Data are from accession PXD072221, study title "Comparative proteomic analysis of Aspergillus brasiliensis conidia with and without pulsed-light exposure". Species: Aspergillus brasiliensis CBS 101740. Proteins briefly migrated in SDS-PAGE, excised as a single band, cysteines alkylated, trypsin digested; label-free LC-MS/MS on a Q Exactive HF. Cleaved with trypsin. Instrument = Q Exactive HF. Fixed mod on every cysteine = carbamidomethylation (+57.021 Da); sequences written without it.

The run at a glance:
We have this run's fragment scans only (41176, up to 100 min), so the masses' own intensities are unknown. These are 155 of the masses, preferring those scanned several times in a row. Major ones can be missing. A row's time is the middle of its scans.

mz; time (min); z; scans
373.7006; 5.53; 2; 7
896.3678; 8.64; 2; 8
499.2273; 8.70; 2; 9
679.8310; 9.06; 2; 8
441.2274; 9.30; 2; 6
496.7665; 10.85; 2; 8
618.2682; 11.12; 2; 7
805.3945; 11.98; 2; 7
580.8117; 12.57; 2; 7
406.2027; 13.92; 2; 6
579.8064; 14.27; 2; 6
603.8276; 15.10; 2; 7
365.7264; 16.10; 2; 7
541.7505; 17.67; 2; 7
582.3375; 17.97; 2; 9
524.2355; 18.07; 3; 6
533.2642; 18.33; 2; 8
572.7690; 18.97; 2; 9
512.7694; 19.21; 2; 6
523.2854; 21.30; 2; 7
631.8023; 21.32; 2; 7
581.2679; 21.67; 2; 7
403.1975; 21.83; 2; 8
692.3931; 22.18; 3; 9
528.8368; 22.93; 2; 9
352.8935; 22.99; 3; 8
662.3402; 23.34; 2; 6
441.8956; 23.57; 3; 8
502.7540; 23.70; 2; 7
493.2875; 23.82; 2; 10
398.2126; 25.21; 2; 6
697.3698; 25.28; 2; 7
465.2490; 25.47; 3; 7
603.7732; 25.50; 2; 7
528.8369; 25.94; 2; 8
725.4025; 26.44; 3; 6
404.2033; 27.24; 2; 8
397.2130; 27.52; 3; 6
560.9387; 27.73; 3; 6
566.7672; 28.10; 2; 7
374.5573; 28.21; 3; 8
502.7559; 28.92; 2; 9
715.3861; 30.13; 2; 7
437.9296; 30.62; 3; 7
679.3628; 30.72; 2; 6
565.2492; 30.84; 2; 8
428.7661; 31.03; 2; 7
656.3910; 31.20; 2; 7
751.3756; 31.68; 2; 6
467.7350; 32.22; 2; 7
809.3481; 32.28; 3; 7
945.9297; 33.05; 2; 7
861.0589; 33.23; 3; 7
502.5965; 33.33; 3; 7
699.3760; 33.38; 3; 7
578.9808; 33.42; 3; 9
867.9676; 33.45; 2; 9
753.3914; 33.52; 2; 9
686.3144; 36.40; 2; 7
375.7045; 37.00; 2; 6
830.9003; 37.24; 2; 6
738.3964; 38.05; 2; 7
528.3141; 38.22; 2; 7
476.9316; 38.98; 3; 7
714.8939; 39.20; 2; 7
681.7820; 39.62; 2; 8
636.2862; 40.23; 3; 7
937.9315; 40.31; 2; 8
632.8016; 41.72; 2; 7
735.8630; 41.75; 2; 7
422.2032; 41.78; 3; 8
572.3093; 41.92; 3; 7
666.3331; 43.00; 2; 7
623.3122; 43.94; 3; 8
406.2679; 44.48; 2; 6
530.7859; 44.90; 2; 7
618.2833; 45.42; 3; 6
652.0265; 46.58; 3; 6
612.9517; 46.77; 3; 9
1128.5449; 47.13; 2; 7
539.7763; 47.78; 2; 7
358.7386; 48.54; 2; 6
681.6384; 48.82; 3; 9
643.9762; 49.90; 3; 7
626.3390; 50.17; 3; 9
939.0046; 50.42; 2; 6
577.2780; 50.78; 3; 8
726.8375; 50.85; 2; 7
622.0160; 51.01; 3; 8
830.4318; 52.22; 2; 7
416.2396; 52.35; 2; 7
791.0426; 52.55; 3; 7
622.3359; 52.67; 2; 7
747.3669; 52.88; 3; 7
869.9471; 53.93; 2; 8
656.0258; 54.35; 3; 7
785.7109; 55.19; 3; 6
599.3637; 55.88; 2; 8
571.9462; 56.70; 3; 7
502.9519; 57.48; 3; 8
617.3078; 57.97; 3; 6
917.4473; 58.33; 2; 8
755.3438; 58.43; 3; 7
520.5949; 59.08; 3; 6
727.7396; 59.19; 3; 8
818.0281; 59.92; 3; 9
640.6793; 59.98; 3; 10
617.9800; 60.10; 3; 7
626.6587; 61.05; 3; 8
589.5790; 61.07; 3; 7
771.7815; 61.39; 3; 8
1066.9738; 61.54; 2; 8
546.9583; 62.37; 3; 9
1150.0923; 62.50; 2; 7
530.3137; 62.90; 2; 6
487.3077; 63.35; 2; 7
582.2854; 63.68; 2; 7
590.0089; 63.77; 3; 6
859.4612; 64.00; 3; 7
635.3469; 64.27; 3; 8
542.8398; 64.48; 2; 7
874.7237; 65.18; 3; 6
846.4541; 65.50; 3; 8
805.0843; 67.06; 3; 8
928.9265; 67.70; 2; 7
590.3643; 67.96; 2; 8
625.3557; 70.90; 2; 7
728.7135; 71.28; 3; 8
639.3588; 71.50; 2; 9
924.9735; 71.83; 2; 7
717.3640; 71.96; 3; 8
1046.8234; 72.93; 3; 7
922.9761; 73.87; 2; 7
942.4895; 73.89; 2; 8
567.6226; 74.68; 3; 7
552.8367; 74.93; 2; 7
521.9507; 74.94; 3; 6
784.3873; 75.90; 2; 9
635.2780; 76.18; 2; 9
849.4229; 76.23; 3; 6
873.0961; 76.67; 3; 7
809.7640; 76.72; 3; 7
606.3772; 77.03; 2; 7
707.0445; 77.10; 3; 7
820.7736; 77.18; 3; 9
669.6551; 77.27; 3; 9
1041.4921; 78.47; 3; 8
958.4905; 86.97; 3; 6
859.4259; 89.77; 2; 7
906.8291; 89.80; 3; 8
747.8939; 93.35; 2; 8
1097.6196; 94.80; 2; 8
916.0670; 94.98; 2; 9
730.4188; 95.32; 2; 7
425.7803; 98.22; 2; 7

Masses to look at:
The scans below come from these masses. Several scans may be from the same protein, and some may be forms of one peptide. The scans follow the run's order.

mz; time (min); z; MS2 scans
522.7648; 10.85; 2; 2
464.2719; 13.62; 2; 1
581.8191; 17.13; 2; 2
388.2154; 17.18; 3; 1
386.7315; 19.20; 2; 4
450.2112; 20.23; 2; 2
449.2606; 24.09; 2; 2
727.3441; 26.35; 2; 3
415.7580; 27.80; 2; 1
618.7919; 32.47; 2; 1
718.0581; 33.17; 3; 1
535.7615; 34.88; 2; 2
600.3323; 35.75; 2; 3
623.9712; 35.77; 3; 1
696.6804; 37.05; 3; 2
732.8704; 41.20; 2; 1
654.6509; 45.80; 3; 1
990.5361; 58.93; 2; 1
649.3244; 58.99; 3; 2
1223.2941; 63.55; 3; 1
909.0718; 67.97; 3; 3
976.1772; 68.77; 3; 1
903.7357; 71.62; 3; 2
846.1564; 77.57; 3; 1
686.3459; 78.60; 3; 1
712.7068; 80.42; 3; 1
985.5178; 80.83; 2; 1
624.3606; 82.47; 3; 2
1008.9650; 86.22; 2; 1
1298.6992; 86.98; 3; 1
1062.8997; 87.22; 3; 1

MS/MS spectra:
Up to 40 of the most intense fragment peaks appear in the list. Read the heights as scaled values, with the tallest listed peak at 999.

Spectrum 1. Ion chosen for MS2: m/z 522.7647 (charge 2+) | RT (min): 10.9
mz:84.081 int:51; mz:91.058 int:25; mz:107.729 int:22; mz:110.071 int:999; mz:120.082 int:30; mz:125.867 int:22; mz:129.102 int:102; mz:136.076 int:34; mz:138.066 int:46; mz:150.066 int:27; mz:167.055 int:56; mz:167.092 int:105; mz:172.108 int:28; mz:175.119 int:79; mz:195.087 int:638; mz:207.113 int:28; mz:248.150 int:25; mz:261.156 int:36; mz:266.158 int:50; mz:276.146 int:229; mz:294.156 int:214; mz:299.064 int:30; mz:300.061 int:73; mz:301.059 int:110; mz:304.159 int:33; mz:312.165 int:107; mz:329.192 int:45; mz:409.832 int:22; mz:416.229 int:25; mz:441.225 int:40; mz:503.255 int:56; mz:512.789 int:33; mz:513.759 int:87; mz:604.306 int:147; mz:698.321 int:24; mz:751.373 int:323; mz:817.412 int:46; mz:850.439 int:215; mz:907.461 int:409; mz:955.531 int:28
Fragment assignments: y1 +R = 175.119 | y3 +PG = 329.192 | y4 +S = 416.229 | y5 +S = 503.255 | y6 +T = 604.306 | y7 +F = 751.373 | y8 +V = 850.439 | y9 +G = 907.461 | b2 +HG = 195.087 | b3 +V = 294.156 | b4 +F = 441.225 | y3-NH3 = 312.165 | b3-H2O = 276.146 | b7-H2O = 698.321 | a2 = 167.092 | a3 = 266.158 | p-H2O(2+) = 513.759 | imm(H) = 110.071 | imm(F) = 120.082
Call: HGVFTSSPGR
Conf.: 0.99
Protein: Catalase-peroxidase (katG, A0A1L9UU10)

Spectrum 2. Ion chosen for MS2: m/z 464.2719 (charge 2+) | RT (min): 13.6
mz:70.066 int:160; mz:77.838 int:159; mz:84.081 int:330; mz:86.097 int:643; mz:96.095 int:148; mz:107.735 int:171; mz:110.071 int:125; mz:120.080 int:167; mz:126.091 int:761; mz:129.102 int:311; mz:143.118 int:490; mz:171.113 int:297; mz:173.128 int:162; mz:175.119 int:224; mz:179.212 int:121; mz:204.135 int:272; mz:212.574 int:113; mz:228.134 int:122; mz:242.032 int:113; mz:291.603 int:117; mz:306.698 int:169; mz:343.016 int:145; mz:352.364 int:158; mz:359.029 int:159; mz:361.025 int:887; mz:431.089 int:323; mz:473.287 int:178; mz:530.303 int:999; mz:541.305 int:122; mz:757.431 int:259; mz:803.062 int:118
Fragment assignments: y1 +R = 175.119 | y5 = 473.287 | y9 = 757.431 | b2 +AV = 171.113 | b3 +G = 228.134 | a2 = 143.118
Call: AVGAGVGVAAR
Conf.: 0.90
Protein: Uncharacterized protein (ASPBRDRAFT_141331, A0A1L9V159)

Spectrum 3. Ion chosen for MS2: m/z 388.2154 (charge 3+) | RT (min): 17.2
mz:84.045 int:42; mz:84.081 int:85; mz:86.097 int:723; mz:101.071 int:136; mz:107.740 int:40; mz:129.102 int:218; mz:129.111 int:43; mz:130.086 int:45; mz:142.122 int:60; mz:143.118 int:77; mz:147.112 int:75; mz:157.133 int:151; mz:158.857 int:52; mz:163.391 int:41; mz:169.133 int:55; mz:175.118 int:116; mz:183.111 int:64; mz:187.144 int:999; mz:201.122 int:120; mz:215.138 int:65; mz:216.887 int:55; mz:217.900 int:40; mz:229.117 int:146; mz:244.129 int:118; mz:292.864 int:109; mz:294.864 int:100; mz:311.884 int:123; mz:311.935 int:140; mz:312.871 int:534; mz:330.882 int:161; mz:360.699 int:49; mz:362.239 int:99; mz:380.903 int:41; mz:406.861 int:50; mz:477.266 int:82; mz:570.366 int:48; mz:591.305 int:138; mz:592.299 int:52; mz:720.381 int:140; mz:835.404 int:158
Fragment assignments: y1 +K = 147.112 | y3 +KS = 362.239 | y4 +D = 477.266 | y7 +SGV = 720.381 | y7(2+) = 360.699 | y8 +D = 835.404 | b2 +TI = 215.138 | y1-H2O = 129.102 | y1-NH3 = 130.086 | a2 = 187.144 | int(LD-CO) = 201.122 | int(LD) = 229.117 | int(DK) = 244.129 | imm(K-NH3) = 84.081 | imm(L/I) = 86.097
Call: TILDSGVDKSK
Conf.: 0.99
Protein: Catalase-peroxidase (katG, A0A1L9UU10)

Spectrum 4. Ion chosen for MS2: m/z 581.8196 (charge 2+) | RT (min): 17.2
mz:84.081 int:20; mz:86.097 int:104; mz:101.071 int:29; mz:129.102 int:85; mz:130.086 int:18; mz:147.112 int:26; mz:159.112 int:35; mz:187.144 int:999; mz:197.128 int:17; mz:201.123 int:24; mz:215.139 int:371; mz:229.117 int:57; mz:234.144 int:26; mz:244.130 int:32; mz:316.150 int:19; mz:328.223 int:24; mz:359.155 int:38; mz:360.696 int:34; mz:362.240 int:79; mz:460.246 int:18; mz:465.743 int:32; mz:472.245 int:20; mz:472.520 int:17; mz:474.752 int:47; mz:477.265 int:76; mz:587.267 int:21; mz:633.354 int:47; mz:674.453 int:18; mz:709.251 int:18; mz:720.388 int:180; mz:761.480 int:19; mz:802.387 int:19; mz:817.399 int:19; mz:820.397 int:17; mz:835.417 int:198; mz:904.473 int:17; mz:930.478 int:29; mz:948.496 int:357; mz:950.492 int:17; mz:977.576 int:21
The same neutral mass as scan 3, in a different charge state and at about the same time. Shared peaks include scan 3's b2, y1, y3, y4, y7, y7(2+) and y8.
Fragment assignments: y1 +K = 147.112 | y2 +S = 234.144 | y3 +K = 362.240 | y4 +D = 477.265 | y6 +GV = 633.354 | y7 +S = 720.388 | y7(2+) = 360.696 | y8 +D = 835.417 | y9 +L = 948.496 | y9(2+) = 474.752 | b2 +TI = 215.139 | b3 +L = 328.223 | y1-H2O = 129.102 | y1-NH3 = 130.086 | y8-H2O = 817.399 | y9-H2O(2+) = 465.743 | b2-H2O = 197.128 | a2 = 187.144 | int(LD-CO) = 201.123 | int(LD) = 229.117 | int(DK) = 244.130 | int(LDS) = 316.150 | int(DSGV) = 359.155 | imm(K-NH3) = 84.081 | imm(L/I) = 86.097
Call: TILDSGVDKSK
Conf.: 0.99
Protein: Catalase-peroxidase (katG, A0A1L9UU10)

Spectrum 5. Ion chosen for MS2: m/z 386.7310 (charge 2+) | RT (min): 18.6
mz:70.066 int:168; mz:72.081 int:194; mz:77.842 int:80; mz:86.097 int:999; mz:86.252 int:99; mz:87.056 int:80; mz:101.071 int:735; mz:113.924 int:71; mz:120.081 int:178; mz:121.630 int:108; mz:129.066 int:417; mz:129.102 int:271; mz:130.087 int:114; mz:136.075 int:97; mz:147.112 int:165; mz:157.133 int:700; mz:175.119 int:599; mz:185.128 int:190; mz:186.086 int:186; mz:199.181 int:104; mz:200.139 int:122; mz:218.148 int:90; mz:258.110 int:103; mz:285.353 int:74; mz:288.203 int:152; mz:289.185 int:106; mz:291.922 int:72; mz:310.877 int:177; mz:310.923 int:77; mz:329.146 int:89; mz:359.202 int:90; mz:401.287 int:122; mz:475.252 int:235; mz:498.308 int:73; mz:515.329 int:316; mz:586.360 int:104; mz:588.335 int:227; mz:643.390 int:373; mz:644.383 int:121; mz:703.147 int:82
Fragment assignments: y1 +K = 147.112 | y2 +A = 218.148 | y3 +A = 289.185 | y5 +AD = 475.252 | y6 +I = 588.335 | b2 +AL = 185.128 | y1-H2O = 129.102 | y1-NH3 = 130.087 | y2-H2O = 200.139 | a2 = 157.133 | int(ADA) = 258.110 | int(ADAA) = 329.146 | imm(L/I) = 86.097
Call: ALIADAAK
Conf.: 0.98
Protein: Rieske domain-containing protein (ASPBRDRAFT_200894, A0A1L9U4J5)
Probably mixed in: GAGANILR (2+, m/z 386.23): b2 = 129.066 | y1 = 175.119 | b3 = 186.086 | y2 = 288.203 | y3 = 401.287 | y4 = 515.329 | y6 = 643.390

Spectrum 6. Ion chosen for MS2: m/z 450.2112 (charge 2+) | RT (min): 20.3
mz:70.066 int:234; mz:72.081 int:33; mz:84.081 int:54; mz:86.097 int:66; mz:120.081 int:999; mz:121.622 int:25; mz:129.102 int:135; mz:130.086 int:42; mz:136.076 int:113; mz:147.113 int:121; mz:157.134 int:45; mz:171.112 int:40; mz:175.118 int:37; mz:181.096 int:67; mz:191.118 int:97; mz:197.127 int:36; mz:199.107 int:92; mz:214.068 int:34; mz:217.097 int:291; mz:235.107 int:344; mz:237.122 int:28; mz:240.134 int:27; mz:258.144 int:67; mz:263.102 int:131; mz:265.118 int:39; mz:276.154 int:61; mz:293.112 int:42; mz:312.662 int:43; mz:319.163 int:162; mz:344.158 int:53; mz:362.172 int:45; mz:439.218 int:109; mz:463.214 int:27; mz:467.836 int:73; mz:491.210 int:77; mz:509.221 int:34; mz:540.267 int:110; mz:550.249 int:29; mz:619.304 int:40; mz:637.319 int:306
Fragment assignments: y1 +K = 147.113 | y2 +E = 276.154 | y3 +Y = 439.218 | y4 +T = 540.267 | y5 +P = 637.319 | y5(2+) = 319.163 | b2 +FD = 263.102 | y1-H2O = 129.102 | y1-NH3 = 130.086 | y2-H2O = 258.144 | y5-H2O = 619.304 | a2 = 235.107 | int(PT-CO) = 171.112 | int(PT-H2O) = 181.096 | int(PT) = 199.107 | int(TY-CO) = 237.122 | int(TY) = 265.118 | int(YE) = 293.112 | int(PTY-H2O) = 344.158 | int(PTY) = 362.172 | int(PTYE) = 491.210 | imm(P) = 70.066 | imm(K-NH3) = 84.081 | imm(F) = 120.081 | imm(Y) = 136.076
Call: FDPTYEK
Conf.: 0.99
Protein: Catalase-peroxidase (katG, A0A1L9UU10)

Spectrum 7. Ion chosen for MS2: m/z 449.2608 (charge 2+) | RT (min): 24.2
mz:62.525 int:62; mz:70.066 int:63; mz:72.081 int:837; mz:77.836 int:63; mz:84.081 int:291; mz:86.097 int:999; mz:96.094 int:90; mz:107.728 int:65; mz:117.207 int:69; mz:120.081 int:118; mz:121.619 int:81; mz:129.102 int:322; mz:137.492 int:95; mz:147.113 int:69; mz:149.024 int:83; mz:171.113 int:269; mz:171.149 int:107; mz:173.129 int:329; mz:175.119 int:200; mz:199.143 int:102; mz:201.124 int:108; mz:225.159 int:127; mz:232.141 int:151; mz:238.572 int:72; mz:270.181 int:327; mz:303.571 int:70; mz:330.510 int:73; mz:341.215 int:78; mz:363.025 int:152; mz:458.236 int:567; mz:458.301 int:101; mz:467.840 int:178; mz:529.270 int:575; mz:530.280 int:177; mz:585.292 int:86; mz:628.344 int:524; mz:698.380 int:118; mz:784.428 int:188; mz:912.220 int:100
Fragment assignments: y1 +R = 175.119 | y2 +G = 232.141 | y4 +PE = 458.236 | y5 +A = 529.270 | y6 +V = 628.344 | y8 +GV = 784.428 | b2 +LG = 171.113 | b3 +V = 270.181 | int(VV-CO) = 171.149 | int(VV) = 199.143 | imm(P) = 70.066 | imm(V) = 72.081 | imm(L/I) = 86.097
Call: LGVVAPEGR
Conf.: 0.99
Protein: Rieske domain-containing protein (ASPBRDRAFT_200894, A0A1L9U4J5)

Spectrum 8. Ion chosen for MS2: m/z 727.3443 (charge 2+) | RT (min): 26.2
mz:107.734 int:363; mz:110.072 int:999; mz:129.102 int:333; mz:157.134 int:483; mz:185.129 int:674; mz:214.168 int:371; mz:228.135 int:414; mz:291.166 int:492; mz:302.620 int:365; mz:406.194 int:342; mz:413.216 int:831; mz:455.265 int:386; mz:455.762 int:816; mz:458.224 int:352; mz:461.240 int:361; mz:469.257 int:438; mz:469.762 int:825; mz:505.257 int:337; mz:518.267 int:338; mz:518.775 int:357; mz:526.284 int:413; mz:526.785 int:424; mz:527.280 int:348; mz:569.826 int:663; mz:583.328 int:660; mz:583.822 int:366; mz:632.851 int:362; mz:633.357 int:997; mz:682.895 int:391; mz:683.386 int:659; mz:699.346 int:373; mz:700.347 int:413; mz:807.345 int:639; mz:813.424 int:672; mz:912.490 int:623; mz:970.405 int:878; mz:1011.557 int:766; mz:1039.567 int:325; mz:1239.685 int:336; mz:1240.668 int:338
Fragment assignments: y4 = 461.240 | y8 = 807.345 | y9 +Y = 970.405 | b2 +AL = 185.129 | y1-H2O = 129.102 | a2 = 157.134
Call: ALAEVYGSSDGQEK
Conf.: 0.90
Protein: Catalase-peroxidase (katG, A0A1L9UU10)

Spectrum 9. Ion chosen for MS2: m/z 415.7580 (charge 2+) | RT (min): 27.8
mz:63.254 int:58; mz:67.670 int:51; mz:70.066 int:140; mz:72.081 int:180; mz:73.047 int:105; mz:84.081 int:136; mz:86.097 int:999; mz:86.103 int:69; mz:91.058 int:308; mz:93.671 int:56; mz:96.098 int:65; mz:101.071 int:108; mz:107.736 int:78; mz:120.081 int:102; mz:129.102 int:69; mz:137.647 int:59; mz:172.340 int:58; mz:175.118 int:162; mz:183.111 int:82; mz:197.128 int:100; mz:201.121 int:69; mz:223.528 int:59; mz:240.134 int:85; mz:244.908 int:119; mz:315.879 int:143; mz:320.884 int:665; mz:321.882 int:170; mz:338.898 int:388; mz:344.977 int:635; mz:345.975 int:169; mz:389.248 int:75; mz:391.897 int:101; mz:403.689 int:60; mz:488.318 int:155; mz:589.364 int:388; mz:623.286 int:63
Fragment assignments: y1 +R = 175.118 | y3 +IT = 389.248 | y4 +V = 488.318 | y5 +T = 589.364 | a2 = 101.071 | imm(V) = 72.081 | imm(L/I) = 86.097
Call: GAITVITR
Conf.: 0.98
Protein: Rieske domain-containing protein (ASPBRDRAFT_200894, A0A1L9U4J5)

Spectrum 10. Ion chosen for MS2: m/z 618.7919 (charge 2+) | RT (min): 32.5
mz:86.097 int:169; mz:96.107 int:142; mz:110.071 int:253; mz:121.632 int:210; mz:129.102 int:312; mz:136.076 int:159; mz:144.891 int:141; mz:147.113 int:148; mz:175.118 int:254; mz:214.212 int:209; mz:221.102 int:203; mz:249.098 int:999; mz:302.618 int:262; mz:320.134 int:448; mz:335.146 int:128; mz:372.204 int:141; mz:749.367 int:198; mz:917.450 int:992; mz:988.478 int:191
Fragment assignments: y1 +R = 175.118 | y6 = 749.367 | y8 +PA = 917.450 | y9 +A = 988.478 | b2 +(pyro)-QH = 249.098 | b3 +A = 320.134 | a2 = 221.102 | imm(H) = 110.071
Call: (pyro)-QHAPASNPFER
Conf.: 0.90
Protein: Catalase-peroxidase (katG, A0A1L9UU10)

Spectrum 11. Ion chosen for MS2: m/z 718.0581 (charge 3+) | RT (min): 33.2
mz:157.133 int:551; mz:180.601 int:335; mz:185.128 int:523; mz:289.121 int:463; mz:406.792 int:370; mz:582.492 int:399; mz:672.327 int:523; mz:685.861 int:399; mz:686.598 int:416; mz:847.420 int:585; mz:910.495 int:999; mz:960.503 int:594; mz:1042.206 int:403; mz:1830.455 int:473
Fragment assignments: y9 = 847.420 | y10 +I = 960.503 | y18(2+) = 910.495 | b2 +AI = 185.128 | a2 = 157.133
Call: AIM(ox)PIIKGHDVIAQAQSGTGK as its M+1 isotope
Conf.: 0.60
Protein: RNA helicase (ASPBRDRAFT_378472, A0A1L9UVV3), if the peptide is right

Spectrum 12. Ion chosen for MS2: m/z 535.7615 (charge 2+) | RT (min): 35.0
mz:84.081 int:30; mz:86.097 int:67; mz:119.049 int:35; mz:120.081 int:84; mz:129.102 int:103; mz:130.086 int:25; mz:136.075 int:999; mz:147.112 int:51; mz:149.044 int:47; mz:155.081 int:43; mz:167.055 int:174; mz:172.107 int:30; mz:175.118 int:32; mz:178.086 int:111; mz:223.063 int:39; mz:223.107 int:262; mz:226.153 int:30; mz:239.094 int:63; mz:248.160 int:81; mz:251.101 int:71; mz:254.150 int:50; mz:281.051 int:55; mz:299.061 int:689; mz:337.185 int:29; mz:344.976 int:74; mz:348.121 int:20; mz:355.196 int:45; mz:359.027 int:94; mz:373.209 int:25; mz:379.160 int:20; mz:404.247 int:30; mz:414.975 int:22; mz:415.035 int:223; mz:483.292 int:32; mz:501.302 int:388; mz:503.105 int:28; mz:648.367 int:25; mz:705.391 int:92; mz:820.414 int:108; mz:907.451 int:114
Fragment assignments: y1 +K = 147.112 | y2 +T = 248.160 | y4 +GV = 404.247 | y5 +P = 501.302 | y6 +F = 648.367 | y7 +G = 705.391 | y8 +D = 820.414 | y9 +S = 907.451 | b2 +YS = 251.101 | y1-H2O = 129.102 | y1-NH3 = 130.086 | y5-H2O = 483.292 | b3-H2O = 348.121 | a2 = 223.107 | int(PG) = 155.081 | int(PGV) = 254.150 | int(PGVT) = 355.196 | imm(K-NH3) = 84.081 | imm(F) = 120.081 | imm(Y) = 136.075
Call: YSDGFPGVTK
Conf.: 0.99
Protein: Catalase-peroxidase (katG, A0A1L9UU10)

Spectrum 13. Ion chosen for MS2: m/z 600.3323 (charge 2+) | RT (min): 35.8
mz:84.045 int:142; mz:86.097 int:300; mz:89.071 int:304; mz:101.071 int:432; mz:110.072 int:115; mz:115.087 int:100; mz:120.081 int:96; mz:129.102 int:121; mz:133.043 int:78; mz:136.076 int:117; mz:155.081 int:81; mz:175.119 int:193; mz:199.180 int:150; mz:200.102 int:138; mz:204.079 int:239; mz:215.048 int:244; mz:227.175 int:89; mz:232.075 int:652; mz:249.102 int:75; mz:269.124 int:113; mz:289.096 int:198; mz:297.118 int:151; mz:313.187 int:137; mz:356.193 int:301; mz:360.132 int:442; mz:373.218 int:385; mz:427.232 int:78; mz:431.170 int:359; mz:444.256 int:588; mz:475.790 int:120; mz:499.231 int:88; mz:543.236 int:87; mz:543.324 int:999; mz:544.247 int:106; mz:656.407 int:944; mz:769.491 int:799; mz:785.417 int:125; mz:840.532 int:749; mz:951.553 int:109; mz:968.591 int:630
Fragment assignments: y1 +R = 175.119 | y3 +PT = 373.218 | y4 +A = 444.256 | y5 +V = 543.324 | y6 +I = 656.407 | y7 +L = 769.491 | y8 +A = 840.532 | y9 +Q = 968.591 | b2 +AC = 232.075 | b3 +Q = 360.132 | b4 +A = 431.170 | y3-NH3 = 356.193 | y4-NH3 = 427.232 | y9-NH3 = 951.553 | y9-H2O(2+) = 475.790 | a2 = 204.079 | int(LI-CO) = 199.180 | int(QA) = 200.102 | int(LI) = 227.175 | int(CQ) = 289.096 | int(QAL) = 313.187 | imm(Q-NH3) = 84.045 | imm(L/I) = 86.097 | imm(Q) = 101.071 | imm(C(cam)) = 133.043
Call: ACQALIVAPTR
Conf.: 0.99
Protein: RNA helicase (ASPBRDRAFT_378472, A0A1L9UVV3)

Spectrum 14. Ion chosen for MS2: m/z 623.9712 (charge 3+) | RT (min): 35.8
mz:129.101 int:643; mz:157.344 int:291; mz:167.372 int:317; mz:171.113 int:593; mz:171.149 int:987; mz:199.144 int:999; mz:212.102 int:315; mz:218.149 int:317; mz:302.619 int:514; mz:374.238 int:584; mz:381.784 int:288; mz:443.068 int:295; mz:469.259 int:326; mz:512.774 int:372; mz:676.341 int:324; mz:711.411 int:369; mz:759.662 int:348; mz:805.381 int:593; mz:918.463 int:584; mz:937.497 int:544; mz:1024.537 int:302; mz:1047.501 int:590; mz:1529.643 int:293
Fragment assignments: y2 +AK = 218.149 | y4 +GV = 374.238 | y7 +SHI = 711.411 | y9(2+) +PE = 469.259 | y10 +S = 1024.537 | y10(2+) = 512.774 | y1-H2O = 129.101 | a2 = 171.113
Call: TPNEAAFDSPESHIGVAK
Conf.: 0.90
Protein: Cystathionine beta-synthase (ASPBRDRAFT_135619, A0A1L9U784)

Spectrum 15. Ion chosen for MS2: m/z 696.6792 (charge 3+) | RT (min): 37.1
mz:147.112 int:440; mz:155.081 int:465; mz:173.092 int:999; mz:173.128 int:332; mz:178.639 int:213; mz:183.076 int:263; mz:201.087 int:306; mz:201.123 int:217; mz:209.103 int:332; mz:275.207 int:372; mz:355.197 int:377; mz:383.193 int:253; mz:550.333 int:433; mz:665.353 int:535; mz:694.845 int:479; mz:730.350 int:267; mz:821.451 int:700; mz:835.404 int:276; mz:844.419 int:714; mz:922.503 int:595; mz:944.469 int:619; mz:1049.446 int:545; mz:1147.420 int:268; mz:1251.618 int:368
Fragment assignments: y1 +K = 147.112 | y2 +K = 275.207 | y4 +FQ = 550.333 | y5 +D = 665.353 | y7 +GV = 821.451 | y8 +T = 922.503 | y11 +DDV = 1251.618 | y12(2+) +H = 694.845 | y13(2+) +A = 730.350 | y15(2+) +EV = 844.419 | y17(2+) +SI = 944.469 | b2 +EA = 201.087 | y15-H2O(2+) = 835.404 | b2-H2O = 183.076 | b4-H2O = 383.193 | b10-H2O = 1049.446 | a2 = 173.092 | int(SI-CO) = 173.128 | int(SI) = 201.123 | int(AH) = 209.103
Call: EASIEVAHDDVTGVDFQKK
Conf.: 0.99
Protein: Rieske domain-containing protein (ASPBRDRAFT_200894, A0A1L9U4J5)

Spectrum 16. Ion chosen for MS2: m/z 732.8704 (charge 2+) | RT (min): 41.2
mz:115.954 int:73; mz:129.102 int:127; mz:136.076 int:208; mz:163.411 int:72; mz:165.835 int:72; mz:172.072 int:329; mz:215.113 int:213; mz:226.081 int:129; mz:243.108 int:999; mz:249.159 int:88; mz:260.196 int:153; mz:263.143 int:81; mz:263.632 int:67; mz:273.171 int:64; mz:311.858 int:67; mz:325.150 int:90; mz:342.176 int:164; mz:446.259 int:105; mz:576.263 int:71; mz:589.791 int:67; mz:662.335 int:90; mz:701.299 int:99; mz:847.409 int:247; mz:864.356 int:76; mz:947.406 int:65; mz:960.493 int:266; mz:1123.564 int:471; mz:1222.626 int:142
Fragment assignments: y2 +IK = 260.196 | y4 +AD = 446.259 | y6 +SE = 662.335 | y8 +NA = 847.409 | y9 +I = 960.493 | y10 +Y = 1123.564 | y11 +V = 1222.626 | b2 +NG = 172.072 | b3 +A = 243.108 | b4 +V = 342.176 | y1-H2O = 129.102 | b3-NH3 = 226.081 | b4-NH3 = 325.150 | a3 = 215.113 | imm(Y) = 136.076
Call: NGAVYINASEADIK
Conf.: 0.99
Protein: Rieske domain-containing protein (ASPBRDRAFT_200894, A0A1L9U4J5)

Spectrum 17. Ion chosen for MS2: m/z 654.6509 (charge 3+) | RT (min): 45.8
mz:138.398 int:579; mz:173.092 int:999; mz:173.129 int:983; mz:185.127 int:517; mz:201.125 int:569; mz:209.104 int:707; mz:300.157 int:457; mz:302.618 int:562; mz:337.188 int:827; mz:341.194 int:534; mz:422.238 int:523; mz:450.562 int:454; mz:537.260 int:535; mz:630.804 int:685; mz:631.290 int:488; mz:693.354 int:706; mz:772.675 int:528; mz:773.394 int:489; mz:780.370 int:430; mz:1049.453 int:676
Fragment assignments: y3 +FQK = 422.238 | y4 +D = 537.260 | y6 +GV = 693.354 | y11(2+) = 630.804 | y14(2+) +EVA = 780.370 | b10-H2O = 1049.453 | a2 = 173.092 | int(EVA) = 300.157
Call: EASIEVAHDDVTGVDFQK as its M+2 isotope
Conf.: 0.90
Protein: Rieske domain-containing protein (ASPBRDRAFT_200894, A0A1L9U4J5)

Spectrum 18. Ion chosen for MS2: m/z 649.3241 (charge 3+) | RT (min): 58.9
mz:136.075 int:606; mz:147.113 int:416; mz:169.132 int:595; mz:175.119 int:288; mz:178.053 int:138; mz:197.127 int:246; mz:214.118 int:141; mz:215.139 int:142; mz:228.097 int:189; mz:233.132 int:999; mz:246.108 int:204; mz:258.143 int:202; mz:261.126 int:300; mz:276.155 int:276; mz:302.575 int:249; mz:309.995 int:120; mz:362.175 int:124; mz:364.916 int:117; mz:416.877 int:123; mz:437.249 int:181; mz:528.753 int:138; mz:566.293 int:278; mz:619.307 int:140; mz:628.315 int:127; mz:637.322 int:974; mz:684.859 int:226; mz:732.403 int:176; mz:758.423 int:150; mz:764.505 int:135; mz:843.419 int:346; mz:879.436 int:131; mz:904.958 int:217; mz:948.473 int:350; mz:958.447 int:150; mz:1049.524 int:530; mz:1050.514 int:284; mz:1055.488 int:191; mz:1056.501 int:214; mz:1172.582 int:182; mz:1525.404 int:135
Against scan 6, the neutral mass is about 1046.54 Da heavier. Shared peaks include scan 6's y1, y2 and y5.
Fragment assignments: y1 +K = 147.113 | y2 +E = 276.155 | y5 +PTY = 637.322 | y10(2+) = 628.315 | y11(2+) +L = 684.859 | y14(2+) +TTD = 843.419 | b2 +M(ox)L = 261.126 | b3 +T = 362.175 | y2-H2O = 258.143 | y5-H2O = 619.307 | b2-CH4SO = 197.127 | a2 = 233.132 | int(LT) = 215.139 | imm(Y) = 136.075
Call: M(ox)LTTDLSLRFDPTYEK
Conf.: 0.90
Protein: Catalase-peroxidase (katG, A0A1L9UU10)

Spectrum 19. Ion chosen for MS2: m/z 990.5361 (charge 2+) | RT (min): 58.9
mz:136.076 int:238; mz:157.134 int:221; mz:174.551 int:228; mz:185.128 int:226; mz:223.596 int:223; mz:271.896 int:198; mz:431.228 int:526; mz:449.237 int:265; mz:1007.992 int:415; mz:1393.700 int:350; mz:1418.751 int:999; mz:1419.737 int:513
Fragment assignments: y14 = 1418.751 | b2 +AI = 185.128 | b4 +YT = 449.237 | b4-H2O = 431.228 | a2 = 157.134 | imm(Y) = 136.076
Call: AIYTLPVNSSSTTISGQIK
Conf.: 0.60
Protein: F-actin-capping protein subunit alpha (ASPBRDRAFT_112030, A0A1L9V1W9), if the peptide is right

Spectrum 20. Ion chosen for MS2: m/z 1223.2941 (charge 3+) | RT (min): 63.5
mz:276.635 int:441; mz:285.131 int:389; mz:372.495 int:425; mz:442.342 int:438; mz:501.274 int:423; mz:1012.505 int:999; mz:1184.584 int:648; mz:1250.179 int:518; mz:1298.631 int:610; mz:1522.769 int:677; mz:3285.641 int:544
Fragment assignments: y10 = 1012.505 | y12 +TA = 1184.584 | y15 +PQI = 1522.769 | y24(2+) = 1250.179
Call: LYVYDSPDTIPRPISNPSQPQITAPAANANIGER as its M+2 isotope
Conf.: 0.55
Protein: RNA helicase (ASPBRDRAFT_112213, A0A1L9V395), if the peptide is right

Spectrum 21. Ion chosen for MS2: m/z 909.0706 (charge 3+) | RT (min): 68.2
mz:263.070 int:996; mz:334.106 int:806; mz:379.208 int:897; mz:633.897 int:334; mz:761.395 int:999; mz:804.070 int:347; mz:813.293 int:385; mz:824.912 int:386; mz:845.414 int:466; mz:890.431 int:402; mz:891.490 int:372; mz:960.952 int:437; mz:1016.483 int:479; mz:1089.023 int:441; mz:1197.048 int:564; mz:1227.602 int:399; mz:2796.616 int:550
Fragment assignments: y3 +GFR = 379.208 | y7 = 761.395 | y8 +E = 890.431 | y11 +SHL = 1227.602 | y15(2+) = 845.414 | y19(2+) = 1089.023 | b2 +M(ox)D = 263.070 | b3 +A = 334.106
Call: M(ox)DASQEQTEVESFSHLEPVADGFR
Conf.: 0.90
Protein: Catalase-peroxidase (katG, A0A1L9UU10)

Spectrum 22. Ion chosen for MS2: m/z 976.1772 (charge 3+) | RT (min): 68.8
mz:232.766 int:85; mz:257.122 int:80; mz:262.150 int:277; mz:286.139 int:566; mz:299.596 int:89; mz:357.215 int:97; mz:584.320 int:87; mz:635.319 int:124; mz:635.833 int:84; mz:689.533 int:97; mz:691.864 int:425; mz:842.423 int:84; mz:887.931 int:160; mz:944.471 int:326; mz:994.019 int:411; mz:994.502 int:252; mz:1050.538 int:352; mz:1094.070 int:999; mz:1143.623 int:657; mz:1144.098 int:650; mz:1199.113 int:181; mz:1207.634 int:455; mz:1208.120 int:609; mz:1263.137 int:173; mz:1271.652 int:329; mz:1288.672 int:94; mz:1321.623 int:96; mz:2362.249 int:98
Fragment assignments: y10(2+) = 635.319 | y11(2+) +L = 691.864 | y14(2+) +NYD = 887.931 | y15(2+) +I = 944.471 | y16(2+) +V = 994.019 | y17(2+) +L = 1050.538 | y18(2+) +S = 1094.070 | y19(2+) +V = 1143.623 | y20(2+) +Q = 1207.634 | y21(2+) +Q = 1271.652 | b3 +GID = 286.139 | y20-NH3(2+) = 1199.113 | y21-NH3(2+) = 1263.137 | int(QQ) = 257.122
Call: GIDVQQVSLVINYDLPANRENYIHR
Conf.: 0.90
Protein: RNA helicase (ASPBRDRAFT_378472, A0A1L9UVV3)

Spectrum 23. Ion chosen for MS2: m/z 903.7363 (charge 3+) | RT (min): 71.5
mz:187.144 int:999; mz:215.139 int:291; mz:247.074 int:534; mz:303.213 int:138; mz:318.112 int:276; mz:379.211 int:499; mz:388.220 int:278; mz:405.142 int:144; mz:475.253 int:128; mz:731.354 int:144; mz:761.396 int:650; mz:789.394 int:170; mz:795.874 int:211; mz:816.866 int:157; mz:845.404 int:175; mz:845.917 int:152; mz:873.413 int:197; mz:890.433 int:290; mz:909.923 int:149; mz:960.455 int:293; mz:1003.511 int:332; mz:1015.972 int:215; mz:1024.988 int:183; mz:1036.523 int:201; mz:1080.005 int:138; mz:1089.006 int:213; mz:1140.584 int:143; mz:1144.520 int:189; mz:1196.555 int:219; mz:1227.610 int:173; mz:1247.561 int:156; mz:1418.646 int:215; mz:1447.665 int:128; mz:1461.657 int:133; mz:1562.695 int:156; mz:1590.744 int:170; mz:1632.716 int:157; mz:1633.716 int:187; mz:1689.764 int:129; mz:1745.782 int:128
Against scan 21, this peptide measures about 16.00 Da lighter. Shared peaks include that scan's y3, y7, y8, y11, y15(2+) and y19(2+). Moved by the same mass: scan 21's b2 to 247.074, b3 to 318.112.
Fragment assignments: y3 +GFR = 379.211 | y7 = 761.396 | y8 +E = 890.433 | y9 +L = 1003.511 | y10 +H = 1140.584 | y11 +S = 1227.610 | y13(2+) +SF = 731.354 | y14 +E = 1590.744 | y14(2+) = 795.874 | y15(2+) +V = 845.404 | y16(2+) +E = 909.923 | y17(2+) +T = 960.455 | y19(2+) +EQ = 1089.006 | y21(2+) +SQ = 1196.555 | b2 +MD = 247.074 | b3 +A = 318.112 | b4 +S = 405.142 | y8-NH3 = 873.413 | y18-NH3(2+) = 1015.972 | y19-H2O(2+) = 1080.005 | y20-NH3(2+) = 1144.520
Call: MDASQEQTEVESFSHLEPVADGFR
Conf.: 0.90
Protein: Catalase-peroxidase (katG, A0A1L9UU10)

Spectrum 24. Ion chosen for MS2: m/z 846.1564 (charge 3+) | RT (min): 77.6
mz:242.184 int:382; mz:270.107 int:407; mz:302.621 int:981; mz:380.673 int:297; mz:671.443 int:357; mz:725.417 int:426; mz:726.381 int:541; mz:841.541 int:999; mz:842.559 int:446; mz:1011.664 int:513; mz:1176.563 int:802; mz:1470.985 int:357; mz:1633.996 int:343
Fragment assignments: y7 = 671.443 | y9 +GL = 841.541 | y11 +GI = 1011.664 | b2 +IK = 242.184 | b7 = 725.417 | int(PGD) = 270.107
Call: IKPGDTLIEPTSGNTGIGLALVAAVK as its M+1 isotope
Conf.: 0.60
Protein: Cystathionine beta-synthase (ASPBRDRAFT_135619, A0A1L9U784), if the peptide is right

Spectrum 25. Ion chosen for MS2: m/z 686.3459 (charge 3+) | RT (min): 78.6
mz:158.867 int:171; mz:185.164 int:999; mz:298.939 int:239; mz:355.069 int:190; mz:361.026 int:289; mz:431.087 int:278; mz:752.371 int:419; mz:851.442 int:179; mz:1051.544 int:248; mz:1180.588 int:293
Fragment assignments: y6 = 752.371 | y7 +V = 851.442 | y9 +TV = 1051.544 | y10 +E = 1180.588 | a2 = 185.164
Call: VLDTFDSVETVVHASFYK
Conf.: 0.60
Protein: PCI domain-containing protein (ASPBRDRAFT_194194, A0A1L9UNM1), if the peptide is right

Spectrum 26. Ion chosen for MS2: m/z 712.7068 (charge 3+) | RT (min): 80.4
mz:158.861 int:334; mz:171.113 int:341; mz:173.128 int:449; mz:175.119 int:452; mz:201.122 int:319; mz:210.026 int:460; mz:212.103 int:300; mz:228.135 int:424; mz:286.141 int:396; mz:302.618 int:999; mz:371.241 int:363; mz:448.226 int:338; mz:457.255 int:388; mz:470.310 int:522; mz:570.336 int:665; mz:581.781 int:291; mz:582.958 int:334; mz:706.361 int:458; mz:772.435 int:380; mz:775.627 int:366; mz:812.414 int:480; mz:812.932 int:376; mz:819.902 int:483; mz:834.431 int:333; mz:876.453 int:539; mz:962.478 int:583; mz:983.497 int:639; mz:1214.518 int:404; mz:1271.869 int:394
Fragment assignments: y1 +R = 175.119 | y4 +PAN = 457.255 | y5 +L = 570.336 | y14(2+) = 812.414 | y15(2+) +Q = 876.453 | y17(2+) +DV = 983.497 | b2 +GI = 171.113 | b3 +D = 286.141
Call: GIDVQQVSLVINYDLPANR + a sodium ion in place of a proton (+21.982 Da) (site open)
Conf.: 0.40
Protein: RNA helicase (ASPBRDRAFT_378472, A0A1L9UVV3), if the peptide is right

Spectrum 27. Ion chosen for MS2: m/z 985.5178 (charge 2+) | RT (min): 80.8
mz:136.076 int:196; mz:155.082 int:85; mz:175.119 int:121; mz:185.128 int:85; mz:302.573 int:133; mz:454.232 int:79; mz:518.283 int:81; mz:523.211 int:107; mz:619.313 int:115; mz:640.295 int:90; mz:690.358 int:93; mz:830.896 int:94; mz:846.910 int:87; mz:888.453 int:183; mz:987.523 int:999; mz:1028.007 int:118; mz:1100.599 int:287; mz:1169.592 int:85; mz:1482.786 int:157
Fragment assignments: y1 +R = 175.119 | y5 = 619.313 | y6 +A = 690.358 | y9 +PSL = 987.523 | y10 +I = 1100.599 | y14 = 1482.786 | b2 +AL = 185.128 | int(GP) = 155.082
Call: ALTSDGPDIIPSLAPAFER
Conf.: 0.90
Protein: F-actin-capping protein subunit alpha (ASPBRDRAFT_112030, A0A1L9V1W9)

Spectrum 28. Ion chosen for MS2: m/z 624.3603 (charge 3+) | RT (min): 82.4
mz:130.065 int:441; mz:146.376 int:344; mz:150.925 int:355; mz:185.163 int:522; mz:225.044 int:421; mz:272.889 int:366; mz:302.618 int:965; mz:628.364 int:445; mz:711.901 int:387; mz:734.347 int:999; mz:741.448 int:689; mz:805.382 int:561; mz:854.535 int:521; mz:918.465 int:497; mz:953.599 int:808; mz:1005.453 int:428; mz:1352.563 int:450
Fragment assignments: y7 = 734.347 | y8 +A = 805.382 | y9 +L = 918.465 | b6 = 628.364 | b7 +L = 741.448 | b8 +I = 854.535 | b9 +V = 953.599
Call: KISLADLIVLAGCAAVEK
Conf.: 0.90
Protein: Catalase-peroxidase (katG, A0A1L9UU10)

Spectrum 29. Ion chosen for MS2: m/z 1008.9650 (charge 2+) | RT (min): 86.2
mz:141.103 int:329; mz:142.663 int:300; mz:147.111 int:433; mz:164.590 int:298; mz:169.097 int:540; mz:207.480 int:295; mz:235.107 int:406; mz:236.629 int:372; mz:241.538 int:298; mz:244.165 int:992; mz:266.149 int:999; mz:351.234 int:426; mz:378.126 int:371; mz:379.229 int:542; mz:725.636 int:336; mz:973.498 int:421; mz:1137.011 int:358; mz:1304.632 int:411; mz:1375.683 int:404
Fragment assignments: y1 +K = 147.111 | y11 = 1304.632 | y12 +A = 1375.683 | b3 +DFD = 378.126 | a2 = 235.107
Call: DFDYTAAFNSLDYYALK
Conf.: 0.90
Protein: Catalase-peroxidase (katG, A0A1L9UU10)

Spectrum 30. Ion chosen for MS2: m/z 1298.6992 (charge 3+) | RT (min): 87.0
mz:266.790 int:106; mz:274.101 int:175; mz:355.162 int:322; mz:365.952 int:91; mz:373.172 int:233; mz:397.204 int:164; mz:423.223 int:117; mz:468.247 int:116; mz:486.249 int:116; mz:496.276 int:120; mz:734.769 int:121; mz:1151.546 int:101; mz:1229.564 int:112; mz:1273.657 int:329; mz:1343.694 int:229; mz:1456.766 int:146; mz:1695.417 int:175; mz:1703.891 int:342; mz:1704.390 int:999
Fragment assignments: y12 = 1273.657 | y26(2+) = 1343.694 | y28(2+) +IL = 1456.766 | y33(2+) = 1704.390 | b3 +DGT = 274.101 | b4 +V = 373.172 | b5 +L = 486.249 | y33-H2O(2+) = 1695.417 | b4-H2O = 355.162 | b5-H2O = 468.247 | int(LPAD) = 397.204 | int(PADLV) = 496.276
Call: DGTVLPADLVILGVGVRPATDFLQGN(deam)PSVTLEQDGSIK as its M+1 isotope
Conf.: 0.40
Competing matches: DGTVLPADLVILGVGVRPATDFLQGNPSVTLEQDGSIK as its M+2 isotope (0.10); DGTVLPADLVILGVGVRPATDFLQ(deam)GNPSVTLEQDGSIK as its M+1 isotope (0.05)
Protein: Rieske domain-containing protein (ASPBRDRAFT_200894, A0A1L9U4J5), if the peptide is right

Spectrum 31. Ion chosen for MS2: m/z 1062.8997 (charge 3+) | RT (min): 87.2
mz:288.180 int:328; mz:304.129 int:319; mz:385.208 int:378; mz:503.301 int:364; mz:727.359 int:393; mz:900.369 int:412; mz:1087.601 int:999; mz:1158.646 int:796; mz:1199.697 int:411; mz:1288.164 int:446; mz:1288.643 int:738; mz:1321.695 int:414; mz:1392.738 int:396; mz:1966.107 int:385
Fragment assignments: y5 = 503.301 | y11 = 1087.601 | y12 +A = 1158.646 | y13 +Y = 1321.695 | y14 +A = 1392.738 | y25(2+) = 1288.164 | b4 = 385.208 | b14(2+) = 727.359
Call: GVDILIGDVANRDDVLQAYAGVDTVISALGR as its M+1 isotope
Conf.: 0.85
Protein: NmrA-like domain-containing protein (ASPBRDRAFT_43635, A0A1L9UKM9)

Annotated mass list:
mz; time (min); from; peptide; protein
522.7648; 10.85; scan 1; HGVFTSSPGR; katG
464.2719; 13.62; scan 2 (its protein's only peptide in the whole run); AVGAGVGVAAR; Uncharacterized protein (A0A1L9V159) (rests on one peptide)
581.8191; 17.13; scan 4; TILDSGVDKSK; katG
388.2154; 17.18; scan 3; TILDSGVDKSK; katG
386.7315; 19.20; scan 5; ALIADAAK; Rieske domain-containing protein (A0A1L9U4J5)
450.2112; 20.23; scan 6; FDPTYEK; katG
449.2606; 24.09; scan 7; LGVVAPEGR; Rieske domain-containing protein (A0A1L9U4J5)
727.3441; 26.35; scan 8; ALAEVYGSSDGQEK; katG
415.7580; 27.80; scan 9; GAITVITR; Rieske domain-containing protein (A0A1L9U4J5)
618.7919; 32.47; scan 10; (pyro)-QHAPASNPFER; katG
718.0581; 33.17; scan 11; AIM(ox)PIIKGHDVIAQAQSGTGK as its M+1 isotope (uncertain); RNA helicase (A0A1L9UVV3), if the peptide is right
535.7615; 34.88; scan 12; YSDGFPGVTK; katG
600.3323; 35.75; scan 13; ACQALIVAPTR; RNA helicase (A0A1L9UVV3)
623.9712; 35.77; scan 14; TPNEAAFDSPESHIGVAK; Cystathionine beta-synthase (A0A1L9U784)
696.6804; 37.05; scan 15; EASIEVAHDDVTGVDFQKK; Rieske domain-containing protein (A0A1L9U4J5)
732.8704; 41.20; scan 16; NGAVYINASEADIK; Rieske domain-containing protein (A0A1L9U4J5)
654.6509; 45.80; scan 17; EASIEVAHDDVTGVDFQK as its M+2 isotope; Rieske domain-containing protein (A0A1L9U4J5)
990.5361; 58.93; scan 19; AIYTLPVNSSSTTISGQIK (uncertain); F-actin-capping protein subunit alpha (A0A1L9V1W9), if the peptide is right
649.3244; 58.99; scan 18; M(ox)LTTDLSLRFDPTYEK; katG
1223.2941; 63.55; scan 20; LYVYDSPDTIPRPISNPSQPQITAPAANANIGER as its M+2 isotope (uncertain); RNA helicase (A0A1L9V395), if the peptide is right
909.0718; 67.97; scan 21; M(ox)DASQEQTEVESFSHLEPVADGFR; katG
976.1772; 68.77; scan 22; GIDVQQVSLVINYDLPANRENYIHR; RNA helicase (A0A1L9UVV3)
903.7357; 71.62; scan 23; MDASQEQTEVESFSHLEPVADGFR; katG
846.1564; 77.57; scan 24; IKPGDTLIEPTSGNTGIGLALVAAVK as its M+1 isotope (uncertain); Cystathionine beta-synthase (A0A1L9U784), if the peptide is right
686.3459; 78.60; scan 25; VLDTFDSVETVVHASFYK (uncertain); PCI domain-containing protein (A0A1L9UNM1), if the peptide is right
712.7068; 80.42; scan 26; GIDVQQVSLVINYDLPANR plus a sodium ion in place of a proton (+21.982 Da), site not determined (only a guess); RNA helicase (A0A1L9UVV3), if the peptide is right
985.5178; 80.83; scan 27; ALTSDGPDIIPSLAPAFER; F-actin-capping protein subunit alpha (A0A1L9V1W9)
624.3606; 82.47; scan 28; KISLADLIVLAGCAAVEK; katG
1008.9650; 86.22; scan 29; DFDYTAAFNSLDYYALK; katG
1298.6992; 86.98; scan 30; DGTVLPADLVILGVGVRPATDFLQGN(deam)PSVTLEQDGSIK as its M+1 isotope (only a guess); Rieske domain-containing protein (A0A1L9U4J5), if the peptide is right
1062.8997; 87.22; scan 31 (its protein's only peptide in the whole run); GVDILIGDVANRDDVLQAYAGVDTVISALGR as its M+1 isotope; NmrA-like domain-containing protein (A0A1L9UKM9) (rests on one peptide)

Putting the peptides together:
- Scans 1, 3, 4, 6, 8, 10, 12, 18, 21, 23, 28 and 29: 10 peptides of Catalase-peroxidase (katG, A0A1L9UU10). These scans cover residues 39-66, 201-210, 389-404, 473-483, 549-566, 584-607, 655-664 and 719-732 of its 763 residues.
- Scans 5, 7, 9, 15, 16 and 17: 6 peptides of Rieske domain-containing protein (ASPBRDRAFT_200894, A0A1L9U4J5). These scans cover residues 59-67, 102-115, 156-163, 177-184 and 195-213 of its 556 residues. Scan 30 may belong here too.
- Scans 13 and 22: 2 peptides of RNA helicase (ASPBRDRAFT_378472, A0A1L9UVV3). These scans cover residues 93-103 and 293-317 of its 364 residues. Scans 11 and 26 may belong here too.